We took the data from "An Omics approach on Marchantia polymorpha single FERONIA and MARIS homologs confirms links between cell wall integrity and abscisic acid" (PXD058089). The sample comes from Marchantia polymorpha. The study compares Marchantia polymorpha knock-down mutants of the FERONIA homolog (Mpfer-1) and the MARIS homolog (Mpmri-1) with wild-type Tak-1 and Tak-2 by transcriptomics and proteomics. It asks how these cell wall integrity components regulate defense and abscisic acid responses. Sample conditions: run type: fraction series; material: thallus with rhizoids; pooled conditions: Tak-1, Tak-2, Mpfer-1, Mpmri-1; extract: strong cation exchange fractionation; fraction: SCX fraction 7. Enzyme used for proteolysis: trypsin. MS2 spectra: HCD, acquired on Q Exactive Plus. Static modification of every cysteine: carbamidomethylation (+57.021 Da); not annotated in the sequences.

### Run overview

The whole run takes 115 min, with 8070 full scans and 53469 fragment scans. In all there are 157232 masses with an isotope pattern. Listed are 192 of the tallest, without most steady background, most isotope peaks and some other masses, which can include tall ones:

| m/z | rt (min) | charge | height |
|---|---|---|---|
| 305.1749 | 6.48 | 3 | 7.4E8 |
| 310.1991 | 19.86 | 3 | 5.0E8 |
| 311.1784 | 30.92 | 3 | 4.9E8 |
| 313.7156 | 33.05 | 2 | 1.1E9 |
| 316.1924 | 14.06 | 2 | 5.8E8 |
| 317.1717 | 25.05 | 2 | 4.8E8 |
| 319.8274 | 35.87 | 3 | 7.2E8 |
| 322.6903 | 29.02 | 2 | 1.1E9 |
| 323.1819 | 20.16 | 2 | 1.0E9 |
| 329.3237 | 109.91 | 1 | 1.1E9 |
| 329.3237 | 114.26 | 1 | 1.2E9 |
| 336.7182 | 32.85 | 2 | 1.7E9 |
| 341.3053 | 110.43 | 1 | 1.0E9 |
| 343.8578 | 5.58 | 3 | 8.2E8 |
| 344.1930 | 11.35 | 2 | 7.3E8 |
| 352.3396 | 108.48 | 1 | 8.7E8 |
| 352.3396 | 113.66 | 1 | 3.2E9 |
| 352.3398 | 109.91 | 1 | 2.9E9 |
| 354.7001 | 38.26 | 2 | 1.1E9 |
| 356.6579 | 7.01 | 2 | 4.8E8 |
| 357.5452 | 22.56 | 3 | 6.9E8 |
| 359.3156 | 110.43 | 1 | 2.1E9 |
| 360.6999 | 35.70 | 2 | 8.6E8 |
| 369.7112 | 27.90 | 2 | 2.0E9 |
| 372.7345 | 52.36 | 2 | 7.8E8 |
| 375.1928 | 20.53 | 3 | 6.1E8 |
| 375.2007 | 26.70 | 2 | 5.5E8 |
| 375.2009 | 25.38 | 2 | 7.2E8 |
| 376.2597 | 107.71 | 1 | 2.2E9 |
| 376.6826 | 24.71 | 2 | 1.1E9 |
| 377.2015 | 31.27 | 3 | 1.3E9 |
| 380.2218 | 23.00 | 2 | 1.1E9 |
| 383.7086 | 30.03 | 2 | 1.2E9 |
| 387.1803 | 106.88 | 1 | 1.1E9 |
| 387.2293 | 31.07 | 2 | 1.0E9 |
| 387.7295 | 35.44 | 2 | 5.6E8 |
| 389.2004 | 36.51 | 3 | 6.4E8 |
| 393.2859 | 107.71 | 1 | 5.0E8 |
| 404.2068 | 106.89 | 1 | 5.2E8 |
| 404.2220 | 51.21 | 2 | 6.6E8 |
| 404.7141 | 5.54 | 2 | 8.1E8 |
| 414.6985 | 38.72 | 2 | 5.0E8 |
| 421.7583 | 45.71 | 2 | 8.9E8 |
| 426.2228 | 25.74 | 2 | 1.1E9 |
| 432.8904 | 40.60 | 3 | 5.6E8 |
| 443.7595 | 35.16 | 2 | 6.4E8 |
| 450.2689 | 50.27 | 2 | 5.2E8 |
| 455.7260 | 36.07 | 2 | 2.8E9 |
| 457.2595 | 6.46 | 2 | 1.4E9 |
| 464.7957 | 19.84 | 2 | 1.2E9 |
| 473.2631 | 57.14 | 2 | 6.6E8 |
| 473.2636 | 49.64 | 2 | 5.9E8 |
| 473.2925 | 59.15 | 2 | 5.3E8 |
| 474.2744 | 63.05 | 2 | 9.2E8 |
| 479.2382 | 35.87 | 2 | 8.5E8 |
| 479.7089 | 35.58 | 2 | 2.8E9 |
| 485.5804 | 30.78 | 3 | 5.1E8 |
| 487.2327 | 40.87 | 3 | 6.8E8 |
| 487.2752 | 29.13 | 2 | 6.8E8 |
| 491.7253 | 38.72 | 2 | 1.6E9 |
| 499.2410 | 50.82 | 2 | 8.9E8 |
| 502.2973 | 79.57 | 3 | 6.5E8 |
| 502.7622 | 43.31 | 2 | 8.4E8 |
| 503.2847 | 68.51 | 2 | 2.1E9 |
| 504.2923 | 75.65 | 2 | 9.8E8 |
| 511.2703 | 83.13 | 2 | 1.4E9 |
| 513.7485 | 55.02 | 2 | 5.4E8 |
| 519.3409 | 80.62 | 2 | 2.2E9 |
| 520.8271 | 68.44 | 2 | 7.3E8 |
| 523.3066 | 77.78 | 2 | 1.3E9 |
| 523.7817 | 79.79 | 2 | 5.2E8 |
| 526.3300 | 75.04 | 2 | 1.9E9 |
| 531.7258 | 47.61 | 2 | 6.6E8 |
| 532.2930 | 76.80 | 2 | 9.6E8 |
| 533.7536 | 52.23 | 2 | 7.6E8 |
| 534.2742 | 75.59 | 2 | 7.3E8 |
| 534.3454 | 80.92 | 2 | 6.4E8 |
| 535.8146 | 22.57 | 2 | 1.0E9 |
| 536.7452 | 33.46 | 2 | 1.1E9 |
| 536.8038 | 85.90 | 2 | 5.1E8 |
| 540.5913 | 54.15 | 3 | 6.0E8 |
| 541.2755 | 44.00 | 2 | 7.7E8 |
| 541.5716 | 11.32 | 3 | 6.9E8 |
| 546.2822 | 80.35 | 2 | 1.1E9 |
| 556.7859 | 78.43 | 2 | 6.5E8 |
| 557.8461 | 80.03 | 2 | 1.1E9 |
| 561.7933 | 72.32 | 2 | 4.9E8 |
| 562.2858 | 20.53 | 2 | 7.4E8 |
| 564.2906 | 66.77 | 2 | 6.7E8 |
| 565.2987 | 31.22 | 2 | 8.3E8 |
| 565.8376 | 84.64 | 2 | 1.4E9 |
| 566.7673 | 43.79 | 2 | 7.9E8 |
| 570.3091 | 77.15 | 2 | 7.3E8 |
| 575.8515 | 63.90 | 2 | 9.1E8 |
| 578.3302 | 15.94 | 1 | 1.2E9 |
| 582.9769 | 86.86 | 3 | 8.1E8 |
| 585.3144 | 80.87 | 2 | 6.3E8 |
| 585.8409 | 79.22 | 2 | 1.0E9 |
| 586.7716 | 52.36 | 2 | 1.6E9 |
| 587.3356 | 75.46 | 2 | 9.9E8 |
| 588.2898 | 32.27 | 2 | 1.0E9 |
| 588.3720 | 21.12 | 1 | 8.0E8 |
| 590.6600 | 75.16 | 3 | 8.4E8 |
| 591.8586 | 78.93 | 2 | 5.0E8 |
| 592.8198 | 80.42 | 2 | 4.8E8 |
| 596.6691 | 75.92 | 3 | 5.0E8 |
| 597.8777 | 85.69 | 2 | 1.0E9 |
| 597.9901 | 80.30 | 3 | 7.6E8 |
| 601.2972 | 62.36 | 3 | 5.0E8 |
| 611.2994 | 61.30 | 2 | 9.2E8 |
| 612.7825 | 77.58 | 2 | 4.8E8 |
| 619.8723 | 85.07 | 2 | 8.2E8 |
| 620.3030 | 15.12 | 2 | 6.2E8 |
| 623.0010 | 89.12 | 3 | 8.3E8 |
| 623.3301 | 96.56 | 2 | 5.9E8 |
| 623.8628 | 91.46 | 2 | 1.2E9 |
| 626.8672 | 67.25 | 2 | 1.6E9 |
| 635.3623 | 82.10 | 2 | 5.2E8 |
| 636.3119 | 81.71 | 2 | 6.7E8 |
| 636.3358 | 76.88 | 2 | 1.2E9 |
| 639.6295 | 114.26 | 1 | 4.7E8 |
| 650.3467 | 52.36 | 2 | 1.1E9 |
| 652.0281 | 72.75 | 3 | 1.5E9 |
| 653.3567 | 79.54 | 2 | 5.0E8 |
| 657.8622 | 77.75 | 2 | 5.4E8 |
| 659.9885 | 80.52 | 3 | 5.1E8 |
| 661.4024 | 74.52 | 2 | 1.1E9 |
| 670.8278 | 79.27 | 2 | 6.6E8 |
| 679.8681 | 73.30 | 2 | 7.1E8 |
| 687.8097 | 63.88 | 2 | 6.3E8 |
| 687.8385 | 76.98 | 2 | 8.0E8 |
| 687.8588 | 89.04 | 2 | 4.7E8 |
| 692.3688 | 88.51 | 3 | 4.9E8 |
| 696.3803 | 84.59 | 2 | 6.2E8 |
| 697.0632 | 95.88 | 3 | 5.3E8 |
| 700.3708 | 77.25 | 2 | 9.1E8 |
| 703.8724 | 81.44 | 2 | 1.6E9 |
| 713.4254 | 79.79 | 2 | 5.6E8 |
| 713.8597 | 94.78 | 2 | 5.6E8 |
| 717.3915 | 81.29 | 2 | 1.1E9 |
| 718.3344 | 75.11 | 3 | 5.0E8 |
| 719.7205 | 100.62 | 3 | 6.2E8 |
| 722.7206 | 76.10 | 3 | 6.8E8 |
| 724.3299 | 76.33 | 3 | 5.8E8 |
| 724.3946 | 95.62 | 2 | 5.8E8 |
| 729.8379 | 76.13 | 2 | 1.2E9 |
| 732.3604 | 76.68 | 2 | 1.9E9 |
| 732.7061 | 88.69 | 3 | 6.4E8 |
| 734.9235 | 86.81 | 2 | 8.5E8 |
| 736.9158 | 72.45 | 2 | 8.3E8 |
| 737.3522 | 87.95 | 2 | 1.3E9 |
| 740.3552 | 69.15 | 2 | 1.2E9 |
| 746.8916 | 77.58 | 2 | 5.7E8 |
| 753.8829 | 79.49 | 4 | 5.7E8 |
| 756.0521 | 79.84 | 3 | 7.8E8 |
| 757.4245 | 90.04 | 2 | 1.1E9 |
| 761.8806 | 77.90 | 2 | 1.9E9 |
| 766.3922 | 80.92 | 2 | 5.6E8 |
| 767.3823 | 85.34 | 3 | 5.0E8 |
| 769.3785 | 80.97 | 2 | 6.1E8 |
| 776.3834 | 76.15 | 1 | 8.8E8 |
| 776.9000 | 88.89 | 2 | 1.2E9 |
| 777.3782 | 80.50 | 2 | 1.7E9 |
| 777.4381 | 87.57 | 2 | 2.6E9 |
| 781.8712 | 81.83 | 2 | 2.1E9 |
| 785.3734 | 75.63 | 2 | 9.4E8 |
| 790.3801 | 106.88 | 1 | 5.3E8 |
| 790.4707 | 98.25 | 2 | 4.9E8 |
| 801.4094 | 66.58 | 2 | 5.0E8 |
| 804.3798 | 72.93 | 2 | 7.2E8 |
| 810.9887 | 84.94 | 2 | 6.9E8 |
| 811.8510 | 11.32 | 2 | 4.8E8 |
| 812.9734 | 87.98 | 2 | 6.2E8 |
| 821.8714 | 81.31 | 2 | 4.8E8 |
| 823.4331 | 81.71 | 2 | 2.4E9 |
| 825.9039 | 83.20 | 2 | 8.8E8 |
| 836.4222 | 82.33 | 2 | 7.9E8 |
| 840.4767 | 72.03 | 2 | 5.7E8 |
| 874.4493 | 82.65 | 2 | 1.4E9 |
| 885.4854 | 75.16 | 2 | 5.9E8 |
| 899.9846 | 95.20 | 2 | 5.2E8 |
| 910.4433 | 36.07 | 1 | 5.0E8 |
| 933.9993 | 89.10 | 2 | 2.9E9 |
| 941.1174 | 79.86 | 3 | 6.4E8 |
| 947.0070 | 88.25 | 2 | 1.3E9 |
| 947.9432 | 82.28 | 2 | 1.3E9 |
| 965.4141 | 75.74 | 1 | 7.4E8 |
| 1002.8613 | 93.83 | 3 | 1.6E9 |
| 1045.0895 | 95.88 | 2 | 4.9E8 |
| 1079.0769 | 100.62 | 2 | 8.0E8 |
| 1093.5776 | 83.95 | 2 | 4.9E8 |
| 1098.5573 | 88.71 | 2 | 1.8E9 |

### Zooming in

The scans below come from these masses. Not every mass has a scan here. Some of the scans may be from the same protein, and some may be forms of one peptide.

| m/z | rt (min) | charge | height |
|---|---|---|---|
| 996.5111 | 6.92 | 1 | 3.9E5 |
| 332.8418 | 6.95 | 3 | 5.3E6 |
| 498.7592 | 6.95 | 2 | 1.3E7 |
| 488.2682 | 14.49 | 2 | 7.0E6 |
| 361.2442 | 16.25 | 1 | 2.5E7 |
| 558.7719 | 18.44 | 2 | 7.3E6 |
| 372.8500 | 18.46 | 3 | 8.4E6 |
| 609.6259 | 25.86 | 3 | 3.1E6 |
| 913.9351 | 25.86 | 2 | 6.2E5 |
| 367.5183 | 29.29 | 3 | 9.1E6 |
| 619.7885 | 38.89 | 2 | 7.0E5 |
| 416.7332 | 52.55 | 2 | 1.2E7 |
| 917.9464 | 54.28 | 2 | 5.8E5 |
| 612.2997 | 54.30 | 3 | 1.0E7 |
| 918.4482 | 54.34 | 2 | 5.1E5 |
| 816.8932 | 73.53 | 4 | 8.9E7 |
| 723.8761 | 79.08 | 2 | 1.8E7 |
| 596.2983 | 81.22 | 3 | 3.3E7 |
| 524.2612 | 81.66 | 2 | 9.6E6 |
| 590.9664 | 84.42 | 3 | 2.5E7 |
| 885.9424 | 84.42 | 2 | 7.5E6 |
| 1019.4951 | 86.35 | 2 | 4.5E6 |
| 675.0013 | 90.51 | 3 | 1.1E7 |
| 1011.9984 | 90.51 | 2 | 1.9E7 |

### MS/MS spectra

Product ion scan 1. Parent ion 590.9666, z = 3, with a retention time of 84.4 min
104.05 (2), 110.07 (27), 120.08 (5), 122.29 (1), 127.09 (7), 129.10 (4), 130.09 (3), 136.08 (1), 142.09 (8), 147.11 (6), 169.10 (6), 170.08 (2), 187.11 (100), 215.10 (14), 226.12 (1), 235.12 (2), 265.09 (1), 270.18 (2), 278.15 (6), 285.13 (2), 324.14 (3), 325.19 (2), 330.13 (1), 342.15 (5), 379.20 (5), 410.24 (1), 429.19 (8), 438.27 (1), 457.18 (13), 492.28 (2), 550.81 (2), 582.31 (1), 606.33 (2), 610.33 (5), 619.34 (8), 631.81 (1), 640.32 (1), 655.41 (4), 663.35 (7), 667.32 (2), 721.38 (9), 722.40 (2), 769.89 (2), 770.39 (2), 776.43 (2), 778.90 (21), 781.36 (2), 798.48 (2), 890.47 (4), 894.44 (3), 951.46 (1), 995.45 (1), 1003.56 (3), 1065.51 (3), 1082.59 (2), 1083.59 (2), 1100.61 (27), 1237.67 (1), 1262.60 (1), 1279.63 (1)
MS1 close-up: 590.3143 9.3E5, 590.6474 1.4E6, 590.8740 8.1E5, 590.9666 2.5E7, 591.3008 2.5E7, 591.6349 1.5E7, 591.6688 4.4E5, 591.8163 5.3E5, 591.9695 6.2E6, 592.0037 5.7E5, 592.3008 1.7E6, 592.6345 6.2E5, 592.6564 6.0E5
Fragment annotation: 104.05 imm M, 110.07 imm H, 120.08 imm F, 129.10 y1-H2O, 130.09 y1-NH3, 147.11 y1, 187.11 a2, 215.10 b2, 235.12 HP internal, 278.15 y2, 285.13 FH internal, 325.19 PLN internal, 330.13 b3, 342.15 GFH internal, 379.20 y3, 438.27 PLNI internal, 457.18 DGFH internal, 492.28 y4, 550.81 y10(2+), 606.33 y5, 610.33 y11-H2O(2+), 619.34 y11(2+), 663.35 y6, 721.38 y13(2+), 769.89 y14-H2O(2+), 770.39 y14-NH3(2+), 776.43 y7, 778.90 y14(2+), 890.47 y8, 995.45 b9, 1003.56 y9, 1082.59 y10-H2O, 1083.59 y10-NH3, 1100.61 y10, 1237.67 y11
Putative peptide: DVDGFHPLNIGNLTMK (0.99)

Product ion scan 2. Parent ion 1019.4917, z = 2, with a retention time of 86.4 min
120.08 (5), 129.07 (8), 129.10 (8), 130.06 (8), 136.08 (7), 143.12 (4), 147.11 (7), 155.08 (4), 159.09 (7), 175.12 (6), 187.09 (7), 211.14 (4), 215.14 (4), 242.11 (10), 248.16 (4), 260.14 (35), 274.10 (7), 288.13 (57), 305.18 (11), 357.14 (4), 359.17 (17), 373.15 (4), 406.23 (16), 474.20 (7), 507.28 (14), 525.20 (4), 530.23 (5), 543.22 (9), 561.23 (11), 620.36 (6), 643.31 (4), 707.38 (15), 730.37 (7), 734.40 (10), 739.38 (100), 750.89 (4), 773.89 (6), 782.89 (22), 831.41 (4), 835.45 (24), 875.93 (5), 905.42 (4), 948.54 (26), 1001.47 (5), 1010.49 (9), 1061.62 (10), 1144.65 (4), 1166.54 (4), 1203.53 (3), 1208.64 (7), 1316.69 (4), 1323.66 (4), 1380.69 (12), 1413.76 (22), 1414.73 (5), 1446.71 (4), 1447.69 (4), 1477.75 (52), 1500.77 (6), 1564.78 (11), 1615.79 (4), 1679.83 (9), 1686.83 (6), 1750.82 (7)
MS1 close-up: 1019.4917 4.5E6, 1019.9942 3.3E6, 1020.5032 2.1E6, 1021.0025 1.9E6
Fragment annotation: 129.10 y1-H2O, 147.11 y1, 155.08 PG internal, 159.09 imm W, 215.14 LT internal, 242.11 SPG internal, 248.16 y2, 260.14 a2, 274.10 ADS internal, 288.13 b2, 305.18 y3, 357.14 DSPG internal, 359.17 b3, 373.15 WAD internal, 406.23 y4, 474.20 b4, 507.28 y5, 530.23 PGDM(ox)I internal, 543.22 b5-H2O, 561.23 b5, 620.36 y6, 643.31 PGDM(ox)IL internal, 707.38 y14-CH4SO(2+), 730.37 y14-H2O(2+), 734.40 y7, 739.38 y14(2+), 750.89 y15-CH4SO(2+), 773.89 y15-H2O(2+), 782.89 y15(2+), 831.41 y16-H2O(2+), 835.45 y8, 875.93 y17(2+), 948.54 y9, 1010.49 precursor-H2O(2+), 1061.62 y10, 1144.65 y11-CH4SO, 1203.53 b11, 1208.64 y11, 1323.66 y12, 1380.69 y13, 1413.76 y14-CH4SO, 1477.75 y14, 1564.78 y15, 1679.83 y16
Putative peptide: TWADSPGDM(ox)ILTNLTTGTK (0.99)

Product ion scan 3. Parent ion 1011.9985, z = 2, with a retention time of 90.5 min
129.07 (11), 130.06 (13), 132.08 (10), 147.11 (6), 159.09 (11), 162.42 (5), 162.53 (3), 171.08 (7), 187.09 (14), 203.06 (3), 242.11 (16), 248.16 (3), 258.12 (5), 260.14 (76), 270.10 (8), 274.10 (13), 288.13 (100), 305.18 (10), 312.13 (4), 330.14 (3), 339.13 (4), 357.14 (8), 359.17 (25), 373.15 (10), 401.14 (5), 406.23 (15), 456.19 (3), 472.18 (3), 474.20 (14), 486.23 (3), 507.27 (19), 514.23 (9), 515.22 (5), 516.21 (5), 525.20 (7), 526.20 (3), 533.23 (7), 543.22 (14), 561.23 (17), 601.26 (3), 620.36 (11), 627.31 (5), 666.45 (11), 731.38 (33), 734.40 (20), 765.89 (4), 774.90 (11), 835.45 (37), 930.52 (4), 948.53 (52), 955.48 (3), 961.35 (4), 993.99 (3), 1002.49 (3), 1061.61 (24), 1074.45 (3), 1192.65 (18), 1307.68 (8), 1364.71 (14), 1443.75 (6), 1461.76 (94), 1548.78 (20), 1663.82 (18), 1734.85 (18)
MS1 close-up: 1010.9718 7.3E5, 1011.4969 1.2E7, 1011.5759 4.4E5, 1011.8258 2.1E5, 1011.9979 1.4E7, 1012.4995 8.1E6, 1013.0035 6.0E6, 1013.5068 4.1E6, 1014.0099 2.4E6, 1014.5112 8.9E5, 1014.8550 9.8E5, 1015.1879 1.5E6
Fragment annotation: 147.11 y1, 159.09 imm W, 203.06 DS internal, 242.11 SPG internal, 248.16 y2, 258.12 WA internal, 260.14 a2, 274.10 ADS internal, 288.13 b2, 305.18 y3, 357.14 DSPG internal, 359.17 b3, 373.15 WAD internal, 406.23 y4, 456.19 b4-H2O, 474.20 b4, 507.27 y5, 514.23 PGDMI internal, 533.23 a5, 543.22 b5-H2O, 561.23 b5, 620.36 y6, 627.31 PGDMIL internal, 731.38 y14(2+), 734.40 y7, 765.89 y15-H2O(2+), 774.90 y15(2+), 835.45 y8, 930.52 y9-H2O, 948.53 y9, 1002.49 precursor-H2O(2+), 1061.61 y10, 1074.45 b10, 1192.65 y11, 1307.68 y12, 1364.71 y13, 1443.75 y14-H2O, 1461.76 y14, 1548.78 y15, 1663.82 y16, 1734.85 y17
Putative peptide: TWADSPGDMILTNLTTGTK at M+1 (0.99)

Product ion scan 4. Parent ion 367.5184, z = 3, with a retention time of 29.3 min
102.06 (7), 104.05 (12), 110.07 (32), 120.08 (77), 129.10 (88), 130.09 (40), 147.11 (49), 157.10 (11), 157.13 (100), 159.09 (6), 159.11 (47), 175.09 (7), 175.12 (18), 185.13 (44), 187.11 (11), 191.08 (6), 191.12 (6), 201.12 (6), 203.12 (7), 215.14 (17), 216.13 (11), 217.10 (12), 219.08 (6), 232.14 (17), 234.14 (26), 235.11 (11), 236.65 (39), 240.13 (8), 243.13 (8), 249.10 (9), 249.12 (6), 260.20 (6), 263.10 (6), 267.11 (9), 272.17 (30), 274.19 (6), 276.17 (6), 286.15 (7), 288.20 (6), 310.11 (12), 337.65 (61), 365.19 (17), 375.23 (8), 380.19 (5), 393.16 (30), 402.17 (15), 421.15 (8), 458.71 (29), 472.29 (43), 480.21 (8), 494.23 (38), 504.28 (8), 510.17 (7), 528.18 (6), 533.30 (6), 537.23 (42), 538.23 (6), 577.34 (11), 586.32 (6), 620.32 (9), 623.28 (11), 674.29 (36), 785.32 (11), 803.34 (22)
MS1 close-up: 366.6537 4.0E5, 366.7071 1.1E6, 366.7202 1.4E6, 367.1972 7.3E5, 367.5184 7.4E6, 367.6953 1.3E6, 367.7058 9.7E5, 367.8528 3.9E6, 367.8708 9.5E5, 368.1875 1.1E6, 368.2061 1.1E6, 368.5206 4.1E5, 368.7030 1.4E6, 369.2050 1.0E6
Fragment annotation: 102.06 imm E, 104.05 imm M, 110.07 imm H, 129.10 y1-H2O, 130.09 y1-NH3, 147.11 y1, 157.13 a2, 185.13 b2, 191.08 MS-CO internal, 215.14 LE-CO internal, 216.13 y2-H2O, 219.08 MS internal, 234.14 y2, 243.13 LE internal, 249.10 EH-H2O internal, 267.11 EH internal, 310.11 HGD internal, 337.65 y6(2+), 365.19 y3, 380.19 LEH internal, 393.16 y7-H2O(2+), 402.17 y7(2+), 458.71 y8(2+), 480.21 y4, 494.23 y9(2+), 537.23 y5, 674.29 y6, 785.32 y7-H2O, 803.34 y7
Putative peptide: LALEHGDMSK (0.99)

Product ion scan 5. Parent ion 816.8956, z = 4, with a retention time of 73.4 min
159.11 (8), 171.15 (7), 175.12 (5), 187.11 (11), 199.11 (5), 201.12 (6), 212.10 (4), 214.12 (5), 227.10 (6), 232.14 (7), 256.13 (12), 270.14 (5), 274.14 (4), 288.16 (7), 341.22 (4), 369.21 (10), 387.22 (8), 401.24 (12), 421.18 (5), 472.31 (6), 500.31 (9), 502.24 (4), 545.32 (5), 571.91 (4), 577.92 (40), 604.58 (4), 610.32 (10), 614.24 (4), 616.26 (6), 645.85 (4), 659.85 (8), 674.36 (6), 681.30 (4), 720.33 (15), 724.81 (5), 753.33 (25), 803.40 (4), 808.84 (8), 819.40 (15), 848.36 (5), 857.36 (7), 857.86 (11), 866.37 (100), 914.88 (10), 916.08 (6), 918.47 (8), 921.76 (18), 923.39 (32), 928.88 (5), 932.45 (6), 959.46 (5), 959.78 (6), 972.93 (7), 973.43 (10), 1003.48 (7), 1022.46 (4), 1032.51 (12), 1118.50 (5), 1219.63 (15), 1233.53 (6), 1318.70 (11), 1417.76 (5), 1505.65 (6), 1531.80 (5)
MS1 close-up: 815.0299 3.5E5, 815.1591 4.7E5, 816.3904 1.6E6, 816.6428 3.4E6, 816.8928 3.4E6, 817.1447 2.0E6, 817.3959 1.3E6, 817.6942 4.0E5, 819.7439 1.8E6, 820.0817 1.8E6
Fragment annotation: 159.11 a2, 175.12 y1, 187.11 b2, 199.11 PE-CO internal, 201.12 SL internal, 212.10 NP internal, 214.12 VN internal, 227.10 PE internal, 232.14 y2, 256.13 b3-H2O, 270.14 SSL-H2O internal, 274.14 b3, 288.16 SSL internal, 369.21 b4-H2O, 387.22 b4, 401.24 SSLL internal, 421.18 PGHE internal, 472.31 a5, 500.31 b5, 502.24 y9(2+), 545.32 y5, 577.92 y16(3+), 610.32 b12(2+), 614.24 PEGSQD internal, 659.85 b13(2+), 674.36 y6, 681.30 y12(2+), 724.81 y13(2+), 753.33 y14(2+), 803.40 y7, 808.84 y15-H2O(2+), 857.36 y16-H2O(2+), 857.86 y16-NH3(2+), 866.37 y16(2+), 914.88 y17-NH3(2+), 921.76 y26(3+), 923.39 y17(2+), 932.45 y8, 959.46 y27(3+), 972.93 y18(2+), 973.43 y18(2+)+i, 1003.48 y9, 1022.46 y19(2+), 1118.50 y10, 1219.63 b12, 1233.53 y11, 1318.70 b13, 1417.76 b14, 1505.65 y14, 1531.80 b15
Putative peptide: VSSLLPGHEGLEVVNPEGSQDDAEEEANKGR at M+2 (0.99)

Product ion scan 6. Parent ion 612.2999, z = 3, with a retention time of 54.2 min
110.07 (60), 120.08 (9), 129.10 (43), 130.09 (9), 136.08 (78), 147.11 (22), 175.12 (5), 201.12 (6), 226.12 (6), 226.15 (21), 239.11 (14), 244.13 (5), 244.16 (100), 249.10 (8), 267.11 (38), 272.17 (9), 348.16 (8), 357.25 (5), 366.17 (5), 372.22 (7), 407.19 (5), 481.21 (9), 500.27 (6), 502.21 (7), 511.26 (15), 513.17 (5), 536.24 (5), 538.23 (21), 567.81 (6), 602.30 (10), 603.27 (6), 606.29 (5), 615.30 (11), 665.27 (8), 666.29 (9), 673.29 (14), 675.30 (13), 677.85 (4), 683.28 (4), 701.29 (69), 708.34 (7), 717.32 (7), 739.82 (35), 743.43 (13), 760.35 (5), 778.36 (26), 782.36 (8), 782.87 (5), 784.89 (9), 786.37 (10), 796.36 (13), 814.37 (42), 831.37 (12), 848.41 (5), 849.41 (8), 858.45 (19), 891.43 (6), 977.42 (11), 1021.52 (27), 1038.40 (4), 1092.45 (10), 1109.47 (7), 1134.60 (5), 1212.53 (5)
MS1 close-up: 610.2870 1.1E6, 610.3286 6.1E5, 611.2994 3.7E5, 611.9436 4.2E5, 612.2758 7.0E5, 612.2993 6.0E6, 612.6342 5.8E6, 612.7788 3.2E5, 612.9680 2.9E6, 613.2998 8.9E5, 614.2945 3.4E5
Fragment annotation: 110.07 imm H, 129.10 y1-H2O, 130.09 y1-NH3, 136.08 imm Y, 147.11 y1, 226.15 y2-H2O, 239.11 a2, 244.13 DK internal, 244.16 y2, 249.10 b2-H2O, 267.11 b2, 348.16 b3-H2O, 357.25 y3, 366.17 b3, 372.22 y6(2+), 407.19 YDK internal, 481.21 b4, 500.27 KEEI internal, 502.21 DKEE internal, 511.26 y8(2+), 536.24 YDKE internal, 538.23 b5, 567.81 y9(2+), 606.29 precursor-H2O(3+), 666.29 b11-H2O(2+), 673.29 a6, 675.30 b11(2+), 677.85 y11(2+), 683.28 b6-H2O, 701.29 b6, 739.82 b12(2+), 743.43 y6, 784.89 y13(2+), 786.37 a7, 796.36 b13(2+), 814.37 b7, 849.41 y14(2+), 858.45 y7, 977.42 b8, 1021.52 y8, 1092.45 b9, 1134.60 y9
Putative peptide: HEVDGYIYDKEEIPK (0.99)

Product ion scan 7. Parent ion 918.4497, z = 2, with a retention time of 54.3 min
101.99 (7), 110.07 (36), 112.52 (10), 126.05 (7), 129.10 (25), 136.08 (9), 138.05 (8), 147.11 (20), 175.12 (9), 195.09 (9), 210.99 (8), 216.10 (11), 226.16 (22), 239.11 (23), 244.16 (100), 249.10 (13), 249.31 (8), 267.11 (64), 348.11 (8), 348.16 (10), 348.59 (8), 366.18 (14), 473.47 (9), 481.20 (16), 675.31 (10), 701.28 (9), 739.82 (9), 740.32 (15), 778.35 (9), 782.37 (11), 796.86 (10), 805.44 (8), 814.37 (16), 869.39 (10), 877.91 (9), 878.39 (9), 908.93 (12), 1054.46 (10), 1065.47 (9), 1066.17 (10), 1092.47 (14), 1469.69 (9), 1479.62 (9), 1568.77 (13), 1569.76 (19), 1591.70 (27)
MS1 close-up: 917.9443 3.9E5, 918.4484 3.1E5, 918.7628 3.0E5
Fragment annotation: 110.07 imm H, 129.10 y1-H2O, 136.08 imm Y, 147.11 y1, 226.16 y2-H2O, 239.11 a2, 244.16 y2, 249.10 b2-H2O, 267.11 b2, 348.16 b3-H2O, 366.18 b3, 481.20 b4, 675.31 b11(2+), 701.28 b6, 739.82 b12(2+), 740.32 b12(2+)+i, 814.37 b7, 908.93 precursor-H2O(2+), 1092.47 b9, 1568.77 y13, 1569.76 y13+i, 1591.70 b13
Putative peptide: HEVDGYIYDKEEIPK at M+1 (0.99)

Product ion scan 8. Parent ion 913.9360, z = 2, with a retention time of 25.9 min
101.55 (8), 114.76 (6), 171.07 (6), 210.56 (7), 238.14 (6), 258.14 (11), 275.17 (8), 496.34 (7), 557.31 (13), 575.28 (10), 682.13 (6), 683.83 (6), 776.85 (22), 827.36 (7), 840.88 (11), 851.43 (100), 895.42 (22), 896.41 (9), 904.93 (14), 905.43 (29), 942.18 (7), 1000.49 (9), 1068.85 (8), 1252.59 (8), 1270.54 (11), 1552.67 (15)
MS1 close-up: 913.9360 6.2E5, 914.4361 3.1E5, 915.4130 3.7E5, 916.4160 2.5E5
Fragment annotation: 258.14 y2-NH3, 275.17 y2, 557.31 b5, 575.28 y5, 683.83 b12(2+), 776.85 b14(2+), 827.36 y7, 840.88 b15(2+), 904.93 precursor-H2O(2+), 905.43 precursor-NH3(2+), 1000.49 b9, 1252.59 b11, 1270.54 y11, 1552.67 b14
Putative peptide: RATIDSNLEHDNADQK (0.90)

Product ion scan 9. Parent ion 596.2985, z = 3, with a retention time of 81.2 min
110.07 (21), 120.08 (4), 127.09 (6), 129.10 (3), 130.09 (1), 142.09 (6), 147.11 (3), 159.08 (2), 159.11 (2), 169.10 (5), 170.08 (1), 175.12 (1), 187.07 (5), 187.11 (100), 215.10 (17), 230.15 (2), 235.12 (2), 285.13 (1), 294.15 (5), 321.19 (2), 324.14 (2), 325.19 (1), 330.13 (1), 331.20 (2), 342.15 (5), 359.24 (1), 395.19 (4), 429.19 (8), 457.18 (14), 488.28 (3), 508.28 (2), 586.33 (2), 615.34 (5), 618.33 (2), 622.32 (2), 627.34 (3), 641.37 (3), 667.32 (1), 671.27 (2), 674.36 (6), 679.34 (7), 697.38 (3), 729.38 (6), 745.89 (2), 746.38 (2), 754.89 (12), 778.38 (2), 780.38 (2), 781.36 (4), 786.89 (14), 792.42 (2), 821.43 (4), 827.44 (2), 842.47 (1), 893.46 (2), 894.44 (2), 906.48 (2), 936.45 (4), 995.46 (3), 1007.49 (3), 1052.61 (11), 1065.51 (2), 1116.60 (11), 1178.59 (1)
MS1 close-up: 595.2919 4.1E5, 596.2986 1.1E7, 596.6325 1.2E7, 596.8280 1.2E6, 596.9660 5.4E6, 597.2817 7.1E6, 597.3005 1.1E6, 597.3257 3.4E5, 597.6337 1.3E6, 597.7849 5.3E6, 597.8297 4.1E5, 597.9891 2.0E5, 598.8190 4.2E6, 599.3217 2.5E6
Compared with scan 1, the neutral mass is about 16.00 Da heavier. Shared peaks include that scan's b2, b3, b9 and y1. Shifted by that mass: that scan's y2 to 294.15, y3 to 395.19, y4 to 508.28, y5 to 622.32, y6 to 679.34.
Fragment annotation: 110.07 imm H, 120.08 imm F, 129.10 y1-H2O, 130.09 y1-NH3, 147.11 y1, 187.11 a2, 215.10 b2, 230.15 y2-CH4SO, 235.12 HP internal, 285.13 FH internal, 294.15 y2, 325.19 PLN internal, 330.13 b3, 331.20 y3-CH4SO, 342.15 GFH internal, 395.19 y3, 457.18 DGFH internal, 508.28 y4, 615.34 y6-CH4SO, 618.33 y11-H2O(2+), 622.32 y5, 627.34 y11(2+), 671.27 b6, 679.34 y6, 697.38 y13-CH4SO(2+), 729.38 y13(2+), 754.89 y14-CH4SO(2+), 778.38 y14-NH3(2+), 786.89 y14(2+), 792.42 y7, 842.47 y8-CH4SO, 995.46 b9, 1052.61 y10-CH4SO, 1116.60 y10
Putative peptide: DVDGFHPLNIGNLTM(ox)K (0.99)
Probable second peptide in the scan: ADADFWELAR (2+), giving 175.12 y1, 187.07 b2, 359.24 y3, 488.28 y4, 674.36 y5, 821.43 y6, 936.45 y7, 1007.49 y8

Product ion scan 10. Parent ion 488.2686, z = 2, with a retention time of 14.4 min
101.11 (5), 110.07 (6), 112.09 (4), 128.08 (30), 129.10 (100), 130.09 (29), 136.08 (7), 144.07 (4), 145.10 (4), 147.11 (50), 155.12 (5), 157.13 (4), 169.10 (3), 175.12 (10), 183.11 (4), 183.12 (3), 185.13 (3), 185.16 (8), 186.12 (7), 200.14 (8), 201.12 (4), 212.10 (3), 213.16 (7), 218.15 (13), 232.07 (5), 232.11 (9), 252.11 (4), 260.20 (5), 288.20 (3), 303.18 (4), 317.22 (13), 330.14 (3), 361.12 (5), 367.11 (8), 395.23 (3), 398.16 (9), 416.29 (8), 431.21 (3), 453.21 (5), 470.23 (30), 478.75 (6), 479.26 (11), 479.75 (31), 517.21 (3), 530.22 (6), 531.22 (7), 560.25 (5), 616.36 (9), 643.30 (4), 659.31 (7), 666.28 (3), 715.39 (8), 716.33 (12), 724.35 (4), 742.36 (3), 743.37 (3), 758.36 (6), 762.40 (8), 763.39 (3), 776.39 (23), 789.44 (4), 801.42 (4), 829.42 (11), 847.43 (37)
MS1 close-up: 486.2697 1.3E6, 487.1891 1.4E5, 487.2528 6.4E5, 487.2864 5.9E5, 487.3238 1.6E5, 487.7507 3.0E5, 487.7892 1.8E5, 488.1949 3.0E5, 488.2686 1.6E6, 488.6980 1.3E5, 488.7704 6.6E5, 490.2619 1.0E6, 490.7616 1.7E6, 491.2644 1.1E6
Fragment annotation: 101.11 a1, 129.10 y1-H2O, 130.09 y1-NH3, 147.11 y1, 183.11 b2-NH3, 200.14 b2, 232.07 AC internal, 260.20 y2, 317.22 y3, 361.12 CAE internal, 416.29 y4, 431.21 b4, 479.26 precursor-H2O(2+), 479.75 precursor-NH3(2+), 560.25 b5, 616.36 y6, 659.31 b6, 716.33 b7, 776.39 y7, 829.42 b8, 847.43 y8
Putative peptide: KACAEVGIK (0.99)

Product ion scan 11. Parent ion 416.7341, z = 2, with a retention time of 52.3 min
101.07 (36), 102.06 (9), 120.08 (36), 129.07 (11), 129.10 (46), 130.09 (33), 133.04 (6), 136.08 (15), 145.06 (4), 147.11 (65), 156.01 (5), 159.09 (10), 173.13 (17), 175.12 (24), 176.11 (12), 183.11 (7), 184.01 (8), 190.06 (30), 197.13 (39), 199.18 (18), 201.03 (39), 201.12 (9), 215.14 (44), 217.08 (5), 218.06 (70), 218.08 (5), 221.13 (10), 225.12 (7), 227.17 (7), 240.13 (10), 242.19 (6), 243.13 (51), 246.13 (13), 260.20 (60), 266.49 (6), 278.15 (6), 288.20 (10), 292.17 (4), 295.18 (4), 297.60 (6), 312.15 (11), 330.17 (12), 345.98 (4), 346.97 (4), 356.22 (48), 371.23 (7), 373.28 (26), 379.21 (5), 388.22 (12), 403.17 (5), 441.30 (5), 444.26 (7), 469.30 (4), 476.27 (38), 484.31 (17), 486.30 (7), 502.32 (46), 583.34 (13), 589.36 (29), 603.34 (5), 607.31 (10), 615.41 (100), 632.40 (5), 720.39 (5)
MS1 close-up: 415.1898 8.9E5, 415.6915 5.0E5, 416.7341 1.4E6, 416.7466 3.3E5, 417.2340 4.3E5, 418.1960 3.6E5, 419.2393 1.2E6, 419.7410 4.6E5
Fragment annotation: 102.06 imm E, 129.10 y1-H2O, 130.09 y1-NH3, 133.04 imm C(cam), 147.11 y1, 190.06 a2, 218.06 b2, 242.19 y2-H2O, 260.20 y2, 356.22 IEL internal, 373.28 y3, 388.22 y6(2+), 403.17 CIE internal, 469.30 IELL internal, 484.31 y4-H2O, 502.32 y4, 615.41 y5
Putative peptide: GCIELLK (0.99)

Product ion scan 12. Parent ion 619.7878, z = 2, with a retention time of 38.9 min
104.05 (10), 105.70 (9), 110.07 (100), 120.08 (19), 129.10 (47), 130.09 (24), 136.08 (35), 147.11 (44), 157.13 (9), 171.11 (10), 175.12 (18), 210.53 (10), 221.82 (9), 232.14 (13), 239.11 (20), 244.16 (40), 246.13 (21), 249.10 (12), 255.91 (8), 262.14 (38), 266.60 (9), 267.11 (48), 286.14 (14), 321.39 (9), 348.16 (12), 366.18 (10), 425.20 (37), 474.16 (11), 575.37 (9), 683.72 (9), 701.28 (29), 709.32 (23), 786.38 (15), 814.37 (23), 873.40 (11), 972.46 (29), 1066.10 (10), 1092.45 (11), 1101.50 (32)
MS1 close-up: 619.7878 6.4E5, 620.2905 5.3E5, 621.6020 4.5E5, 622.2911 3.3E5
Relative to scan 6, this peptide measures about 596.32 Da lighter. Recurring here: scan 6's b2, b3, b6, b7, b9 and y1. Shifted by that mass: scan 6's y7 to 262.14 (y2 here), y8 to 425.20 (y3 here).
Fragment annotation: 110.07 imm H, 129.10 y1-H2O, 130.09 y1-NH3, 136.08 imm Y, 147.11 y1, 239.11 a2, 249.10 b2-H2O, 262.14 y2, 267.11 b2, 348.16 b3-H2O, 366.18 b3, 425.20 y3, 701.28 b6, 814.37 b7, 873.40 y7, 972.46 y8, 1092.45 b9, 1101.50 y9
Putative peptide: HEVDGYIYDK (0.99)

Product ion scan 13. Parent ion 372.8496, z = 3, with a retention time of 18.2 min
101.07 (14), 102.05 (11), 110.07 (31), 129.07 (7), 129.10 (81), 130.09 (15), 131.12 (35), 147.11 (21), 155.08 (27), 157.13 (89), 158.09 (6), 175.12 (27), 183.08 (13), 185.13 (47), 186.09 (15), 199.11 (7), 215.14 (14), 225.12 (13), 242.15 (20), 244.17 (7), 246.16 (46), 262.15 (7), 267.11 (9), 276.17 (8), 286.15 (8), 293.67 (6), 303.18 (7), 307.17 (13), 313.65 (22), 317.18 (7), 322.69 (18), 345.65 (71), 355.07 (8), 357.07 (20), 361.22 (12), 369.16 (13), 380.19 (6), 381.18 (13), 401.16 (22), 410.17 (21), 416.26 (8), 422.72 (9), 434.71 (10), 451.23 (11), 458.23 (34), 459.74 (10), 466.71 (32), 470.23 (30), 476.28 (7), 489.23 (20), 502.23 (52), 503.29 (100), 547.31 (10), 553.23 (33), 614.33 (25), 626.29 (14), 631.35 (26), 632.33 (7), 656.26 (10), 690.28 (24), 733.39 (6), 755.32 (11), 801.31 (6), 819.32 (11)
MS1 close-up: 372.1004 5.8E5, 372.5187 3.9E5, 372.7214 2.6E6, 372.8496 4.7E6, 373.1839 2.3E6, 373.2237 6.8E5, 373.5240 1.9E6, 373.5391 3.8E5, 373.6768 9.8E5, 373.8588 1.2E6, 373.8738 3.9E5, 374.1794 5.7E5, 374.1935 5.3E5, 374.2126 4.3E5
Against scan 4, this peptide measures about 15.99 Da heavier. Recurring here: scan 4's b2 and y1. Shifted by that mass, divided by the ion's charge: that scan's y3 to 381.18, y5 to 553.23, y6 to 690.28, y6(2+) to 345.65, y7 to 819.32.
Fragment annotation: 102.05 imm E, 110.07 imm H, 129.10 y1-H2O, 130.09 y1-NH3, 147.11 y1, 157.13 a2, 185.13 b2, 313.65 y6-CH4SO(2+), 317.18 y3-CH4SO, 345.65 y6(2+), 380.19 LEH internal, 381.18 y3, 401.16 y7-H2O(2+), 410.17 y7(2+), 434.71 y8-CH4SO(2+), 451.23 ALEH internal, 466.71 y8(2+), 470.23 y9-CH4SO(2+), 489.23 y5-CH4SO, 502.23 y9(2+), 553.23 y5, 626.29 y6-CH4SO, 690.28 y6, 755.32 y7-CH4SO, 801.31 y7-H2O, 819.32 y7
Putative peptide: LALEHGDM(ox)SK (0.99)

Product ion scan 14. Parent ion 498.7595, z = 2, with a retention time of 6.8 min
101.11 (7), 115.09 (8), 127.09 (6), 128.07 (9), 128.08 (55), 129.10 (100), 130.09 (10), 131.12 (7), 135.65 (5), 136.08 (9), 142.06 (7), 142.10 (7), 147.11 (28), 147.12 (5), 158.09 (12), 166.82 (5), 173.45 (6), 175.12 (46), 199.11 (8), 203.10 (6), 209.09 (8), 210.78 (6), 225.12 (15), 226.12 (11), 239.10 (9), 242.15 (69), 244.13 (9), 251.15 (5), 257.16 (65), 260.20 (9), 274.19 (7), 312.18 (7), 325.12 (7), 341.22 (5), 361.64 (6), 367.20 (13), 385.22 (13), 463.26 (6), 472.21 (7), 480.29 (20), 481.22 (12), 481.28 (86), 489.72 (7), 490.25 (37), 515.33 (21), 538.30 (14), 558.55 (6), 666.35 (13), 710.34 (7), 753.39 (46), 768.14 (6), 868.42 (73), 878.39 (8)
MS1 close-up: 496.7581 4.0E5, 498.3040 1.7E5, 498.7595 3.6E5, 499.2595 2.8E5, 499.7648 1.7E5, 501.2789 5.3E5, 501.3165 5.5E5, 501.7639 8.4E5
Fragment annotation: 101.11 a1, 136.08 imm Y, 158.09 y1-NH3, 175.12 y1, 226.12 b2-H2O, 244.13 b2, 257.16 y2-NH3, 274.19 y2, 490.25 precursor-NH3(2+), 538.30 y4, 666.35 y5, 753.39 y6, 868.42 y7
Putative peptide: KDSQTYVR (0.99)

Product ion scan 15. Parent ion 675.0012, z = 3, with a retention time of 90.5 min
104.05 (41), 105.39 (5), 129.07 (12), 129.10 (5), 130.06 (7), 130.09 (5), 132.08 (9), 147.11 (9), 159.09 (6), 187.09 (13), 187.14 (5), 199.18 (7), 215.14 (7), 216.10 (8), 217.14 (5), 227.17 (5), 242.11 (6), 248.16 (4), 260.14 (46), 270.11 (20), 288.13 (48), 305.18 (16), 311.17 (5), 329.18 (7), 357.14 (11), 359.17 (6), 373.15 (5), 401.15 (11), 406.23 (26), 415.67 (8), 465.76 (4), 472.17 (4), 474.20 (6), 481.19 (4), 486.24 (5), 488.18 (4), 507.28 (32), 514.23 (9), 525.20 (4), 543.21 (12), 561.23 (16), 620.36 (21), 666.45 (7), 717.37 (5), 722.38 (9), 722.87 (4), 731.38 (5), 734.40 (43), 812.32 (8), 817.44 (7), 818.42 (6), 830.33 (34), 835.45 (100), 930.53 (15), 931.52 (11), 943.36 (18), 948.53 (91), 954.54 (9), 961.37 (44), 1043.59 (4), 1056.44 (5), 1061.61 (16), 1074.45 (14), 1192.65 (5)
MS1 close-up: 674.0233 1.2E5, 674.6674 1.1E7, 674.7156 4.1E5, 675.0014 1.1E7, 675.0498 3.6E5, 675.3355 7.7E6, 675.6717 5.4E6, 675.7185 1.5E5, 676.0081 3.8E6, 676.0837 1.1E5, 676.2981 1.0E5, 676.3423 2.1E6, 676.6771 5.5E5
Fragment annotation: 104.05 imm M, 129.10 y1-H2O, 130.09 y1-NH3, 147.11 y1, 159.09 imm W, 187.14 LT-CO internal, 199.18 IL-CO internal, 215.14 LT internal, 216.10 TN internal, 227.17 IL internal, 242.11 SPG internal, 248.16 y2, 260.14 a2, 270.11 PGD internal, 288.13 b2, 305.18 y3, 311.17 LTN-H2O internal, 329.18 LTN internal, 357.14 DSPG internal, 359.17 b3, 373.15 WAD internal, 401.15 PGDM internal, 406.23 y4, 465.76 y9-H2O(2+), 474.20 b4, 507.28 y5, 514.23 PGDMI internal, 543.21 b5-H2O, 561.23 b5, 620.36 y6, 717.37 y7-NH3, 722.38 y14-H2O(2+), 722.87 y14-NH3(2+), 731.38 y14(2+), 734.40 y7, 812.32 b8-H2O, 817.44 y8-H2O, 818.42 y8-NH3, 830.33 b8, 835.45 y8, 930.53 y9-H2O, 943.36 b9-H2O, 948.53 y9, 961.37 b9, 1056.44 b10-H2O, 1061.61 y10, 1074.45 b10, 1192.65 y11
Putative peptide: TWADSPGDMILTNLTTGTK at M+1 (0.99)

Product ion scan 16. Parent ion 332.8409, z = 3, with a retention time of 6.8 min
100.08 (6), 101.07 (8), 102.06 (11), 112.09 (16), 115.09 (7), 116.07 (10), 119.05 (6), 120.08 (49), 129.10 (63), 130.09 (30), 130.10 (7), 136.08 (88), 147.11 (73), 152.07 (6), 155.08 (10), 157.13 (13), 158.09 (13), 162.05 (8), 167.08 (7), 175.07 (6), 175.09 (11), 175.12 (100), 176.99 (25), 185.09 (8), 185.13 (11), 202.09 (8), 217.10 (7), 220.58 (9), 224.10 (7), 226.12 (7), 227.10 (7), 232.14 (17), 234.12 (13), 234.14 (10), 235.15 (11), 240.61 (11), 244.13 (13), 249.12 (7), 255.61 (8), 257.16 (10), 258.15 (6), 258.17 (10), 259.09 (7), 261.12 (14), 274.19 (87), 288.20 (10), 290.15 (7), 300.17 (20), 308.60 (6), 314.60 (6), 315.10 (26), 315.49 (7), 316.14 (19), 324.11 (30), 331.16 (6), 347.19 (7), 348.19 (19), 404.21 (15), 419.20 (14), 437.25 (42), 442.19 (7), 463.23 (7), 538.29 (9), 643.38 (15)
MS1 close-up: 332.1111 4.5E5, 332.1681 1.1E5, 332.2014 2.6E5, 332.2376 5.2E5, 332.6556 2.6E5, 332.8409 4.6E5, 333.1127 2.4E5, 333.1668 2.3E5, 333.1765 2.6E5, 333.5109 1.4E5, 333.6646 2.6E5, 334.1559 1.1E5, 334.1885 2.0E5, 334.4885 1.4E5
Same neutral mass as scan 14, at another charge and at about the same time. The peaks in common include scan 14's b2, y1, y2 and y4.
Fragment annotation: 101.07 imm Q, 112.09 imm R-NH3, 136.08 imm Y, 158.09 y1-NH3, 175.12 y1, 226.12 b2-H2O, 227.10 b2-NH3, 244.13 b2, 257.16 y2-NH3, 274.19 y2, 331.16 b3, 437.25 y3, 442.19 b4-NH3, 538.29 y4
Putative peptide: KDSQTYVR (0.99)

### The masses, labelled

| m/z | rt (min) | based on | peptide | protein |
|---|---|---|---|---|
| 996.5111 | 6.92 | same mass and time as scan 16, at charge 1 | KDSQTYVR | Uncharacterized protein (A0A176WIM3) |
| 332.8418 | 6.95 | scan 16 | KDSQTYVR | Uncharacterized protein (A0A176WIM3) |
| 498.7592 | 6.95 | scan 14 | KDSQTYVR | Uncharacterized protein (A0A176WIM3) |
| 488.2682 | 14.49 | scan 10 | KACAEVGIK | Uncharacterized protein (A0A176WIM3) |
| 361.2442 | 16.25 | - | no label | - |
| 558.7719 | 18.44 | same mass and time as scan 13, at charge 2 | LALEHGDM(ox)SK | Oxysterol-binding protein (A0A176WI65) |
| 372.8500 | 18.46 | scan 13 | LALEHGDM(ox)SK | Oxysterol-binding protein (A0A176WI65) |
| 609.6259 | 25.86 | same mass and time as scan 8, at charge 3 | RATIDSNLEHDNADQK | Oxysterol-binding protein (A0A176WI65) |
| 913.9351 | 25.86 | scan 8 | RATIDSNLEHDNADQK | Oxysterol-binding protein (A0A176WI65) |
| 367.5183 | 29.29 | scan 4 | LALEHGDMSK | Oxysterol-binding protein (A0A176WI65) |
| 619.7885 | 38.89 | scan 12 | HEVDGYIYDK | Oxysterol-binding protein (A0A176WI65) |
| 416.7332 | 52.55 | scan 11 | GCIELLK | Uncharacterized protein (A0A176WIM3) |
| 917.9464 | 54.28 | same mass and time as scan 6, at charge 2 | HEVDGYIYDKEEIPK | Oxysterol-binding protein (A0A176WI65) |
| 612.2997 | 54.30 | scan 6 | HEVDGYIYDKEEIPK | Oxysterol-binding protein (A0A176WI65) |
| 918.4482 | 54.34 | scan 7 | HEVDGYIYDKEEIPK at M+1 | Oxysterol-binding protein (A0A176WI65) |
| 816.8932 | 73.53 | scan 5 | VSSLLPGHEGLEVVNPEGSQDDAEEEANKGR at M+2 | Oxysterol-binding protein (A0A176WI65) |
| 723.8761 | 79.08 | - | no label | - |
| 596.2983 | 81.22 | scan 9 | DVDGFHPLNIGNLTM(ox)K | Uncharacterized protein (A0A176WIM3) |
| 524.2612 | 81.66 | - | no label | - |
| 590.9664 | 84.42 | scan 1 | DVDGFHPLNIGNLTMK | Uncharacterized protein (A0A176WIM3) |
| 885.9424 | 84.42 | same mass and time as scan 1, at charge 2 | DVDGFHPLNIGNLTMK | Uncharacterized protein (A0A176WIM3) |
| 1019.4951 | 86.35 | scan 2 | TWADSPGDM(ox)ILTNLTTGTK | Oxysterol-binding protein (A0A176WI65) |
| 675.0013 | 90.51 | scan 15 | TWADSPGDMILTNLTTGTK at M+1 | Oxysterol-binding protein (A0A176WI65) |
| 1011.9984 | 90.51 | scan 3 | TWADSPGDMILTNLTTGTK at M+1 | Oxysterol-binding protein (A0A176WI65) |

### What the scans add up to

- Scans 1, 9, 10, 11, 14 and 16: 4 peptides of Uncharacterized protein (AXG93_673s1540, A0A176WIM3). These scans cover residues 49-56, 60-68, 123-138 and 151-157 of its 299 residues.
- Scans 2, 3, 4, 5, 6, 7, 8, 12, 13 and 15: 6 peptides of Oxysterol-binding protein (AXG93_2278s1210, A0A176WI65). These scans cover residues 122-152, 329-347, 363-377, 451-460 and 518-533 of its 564 residues.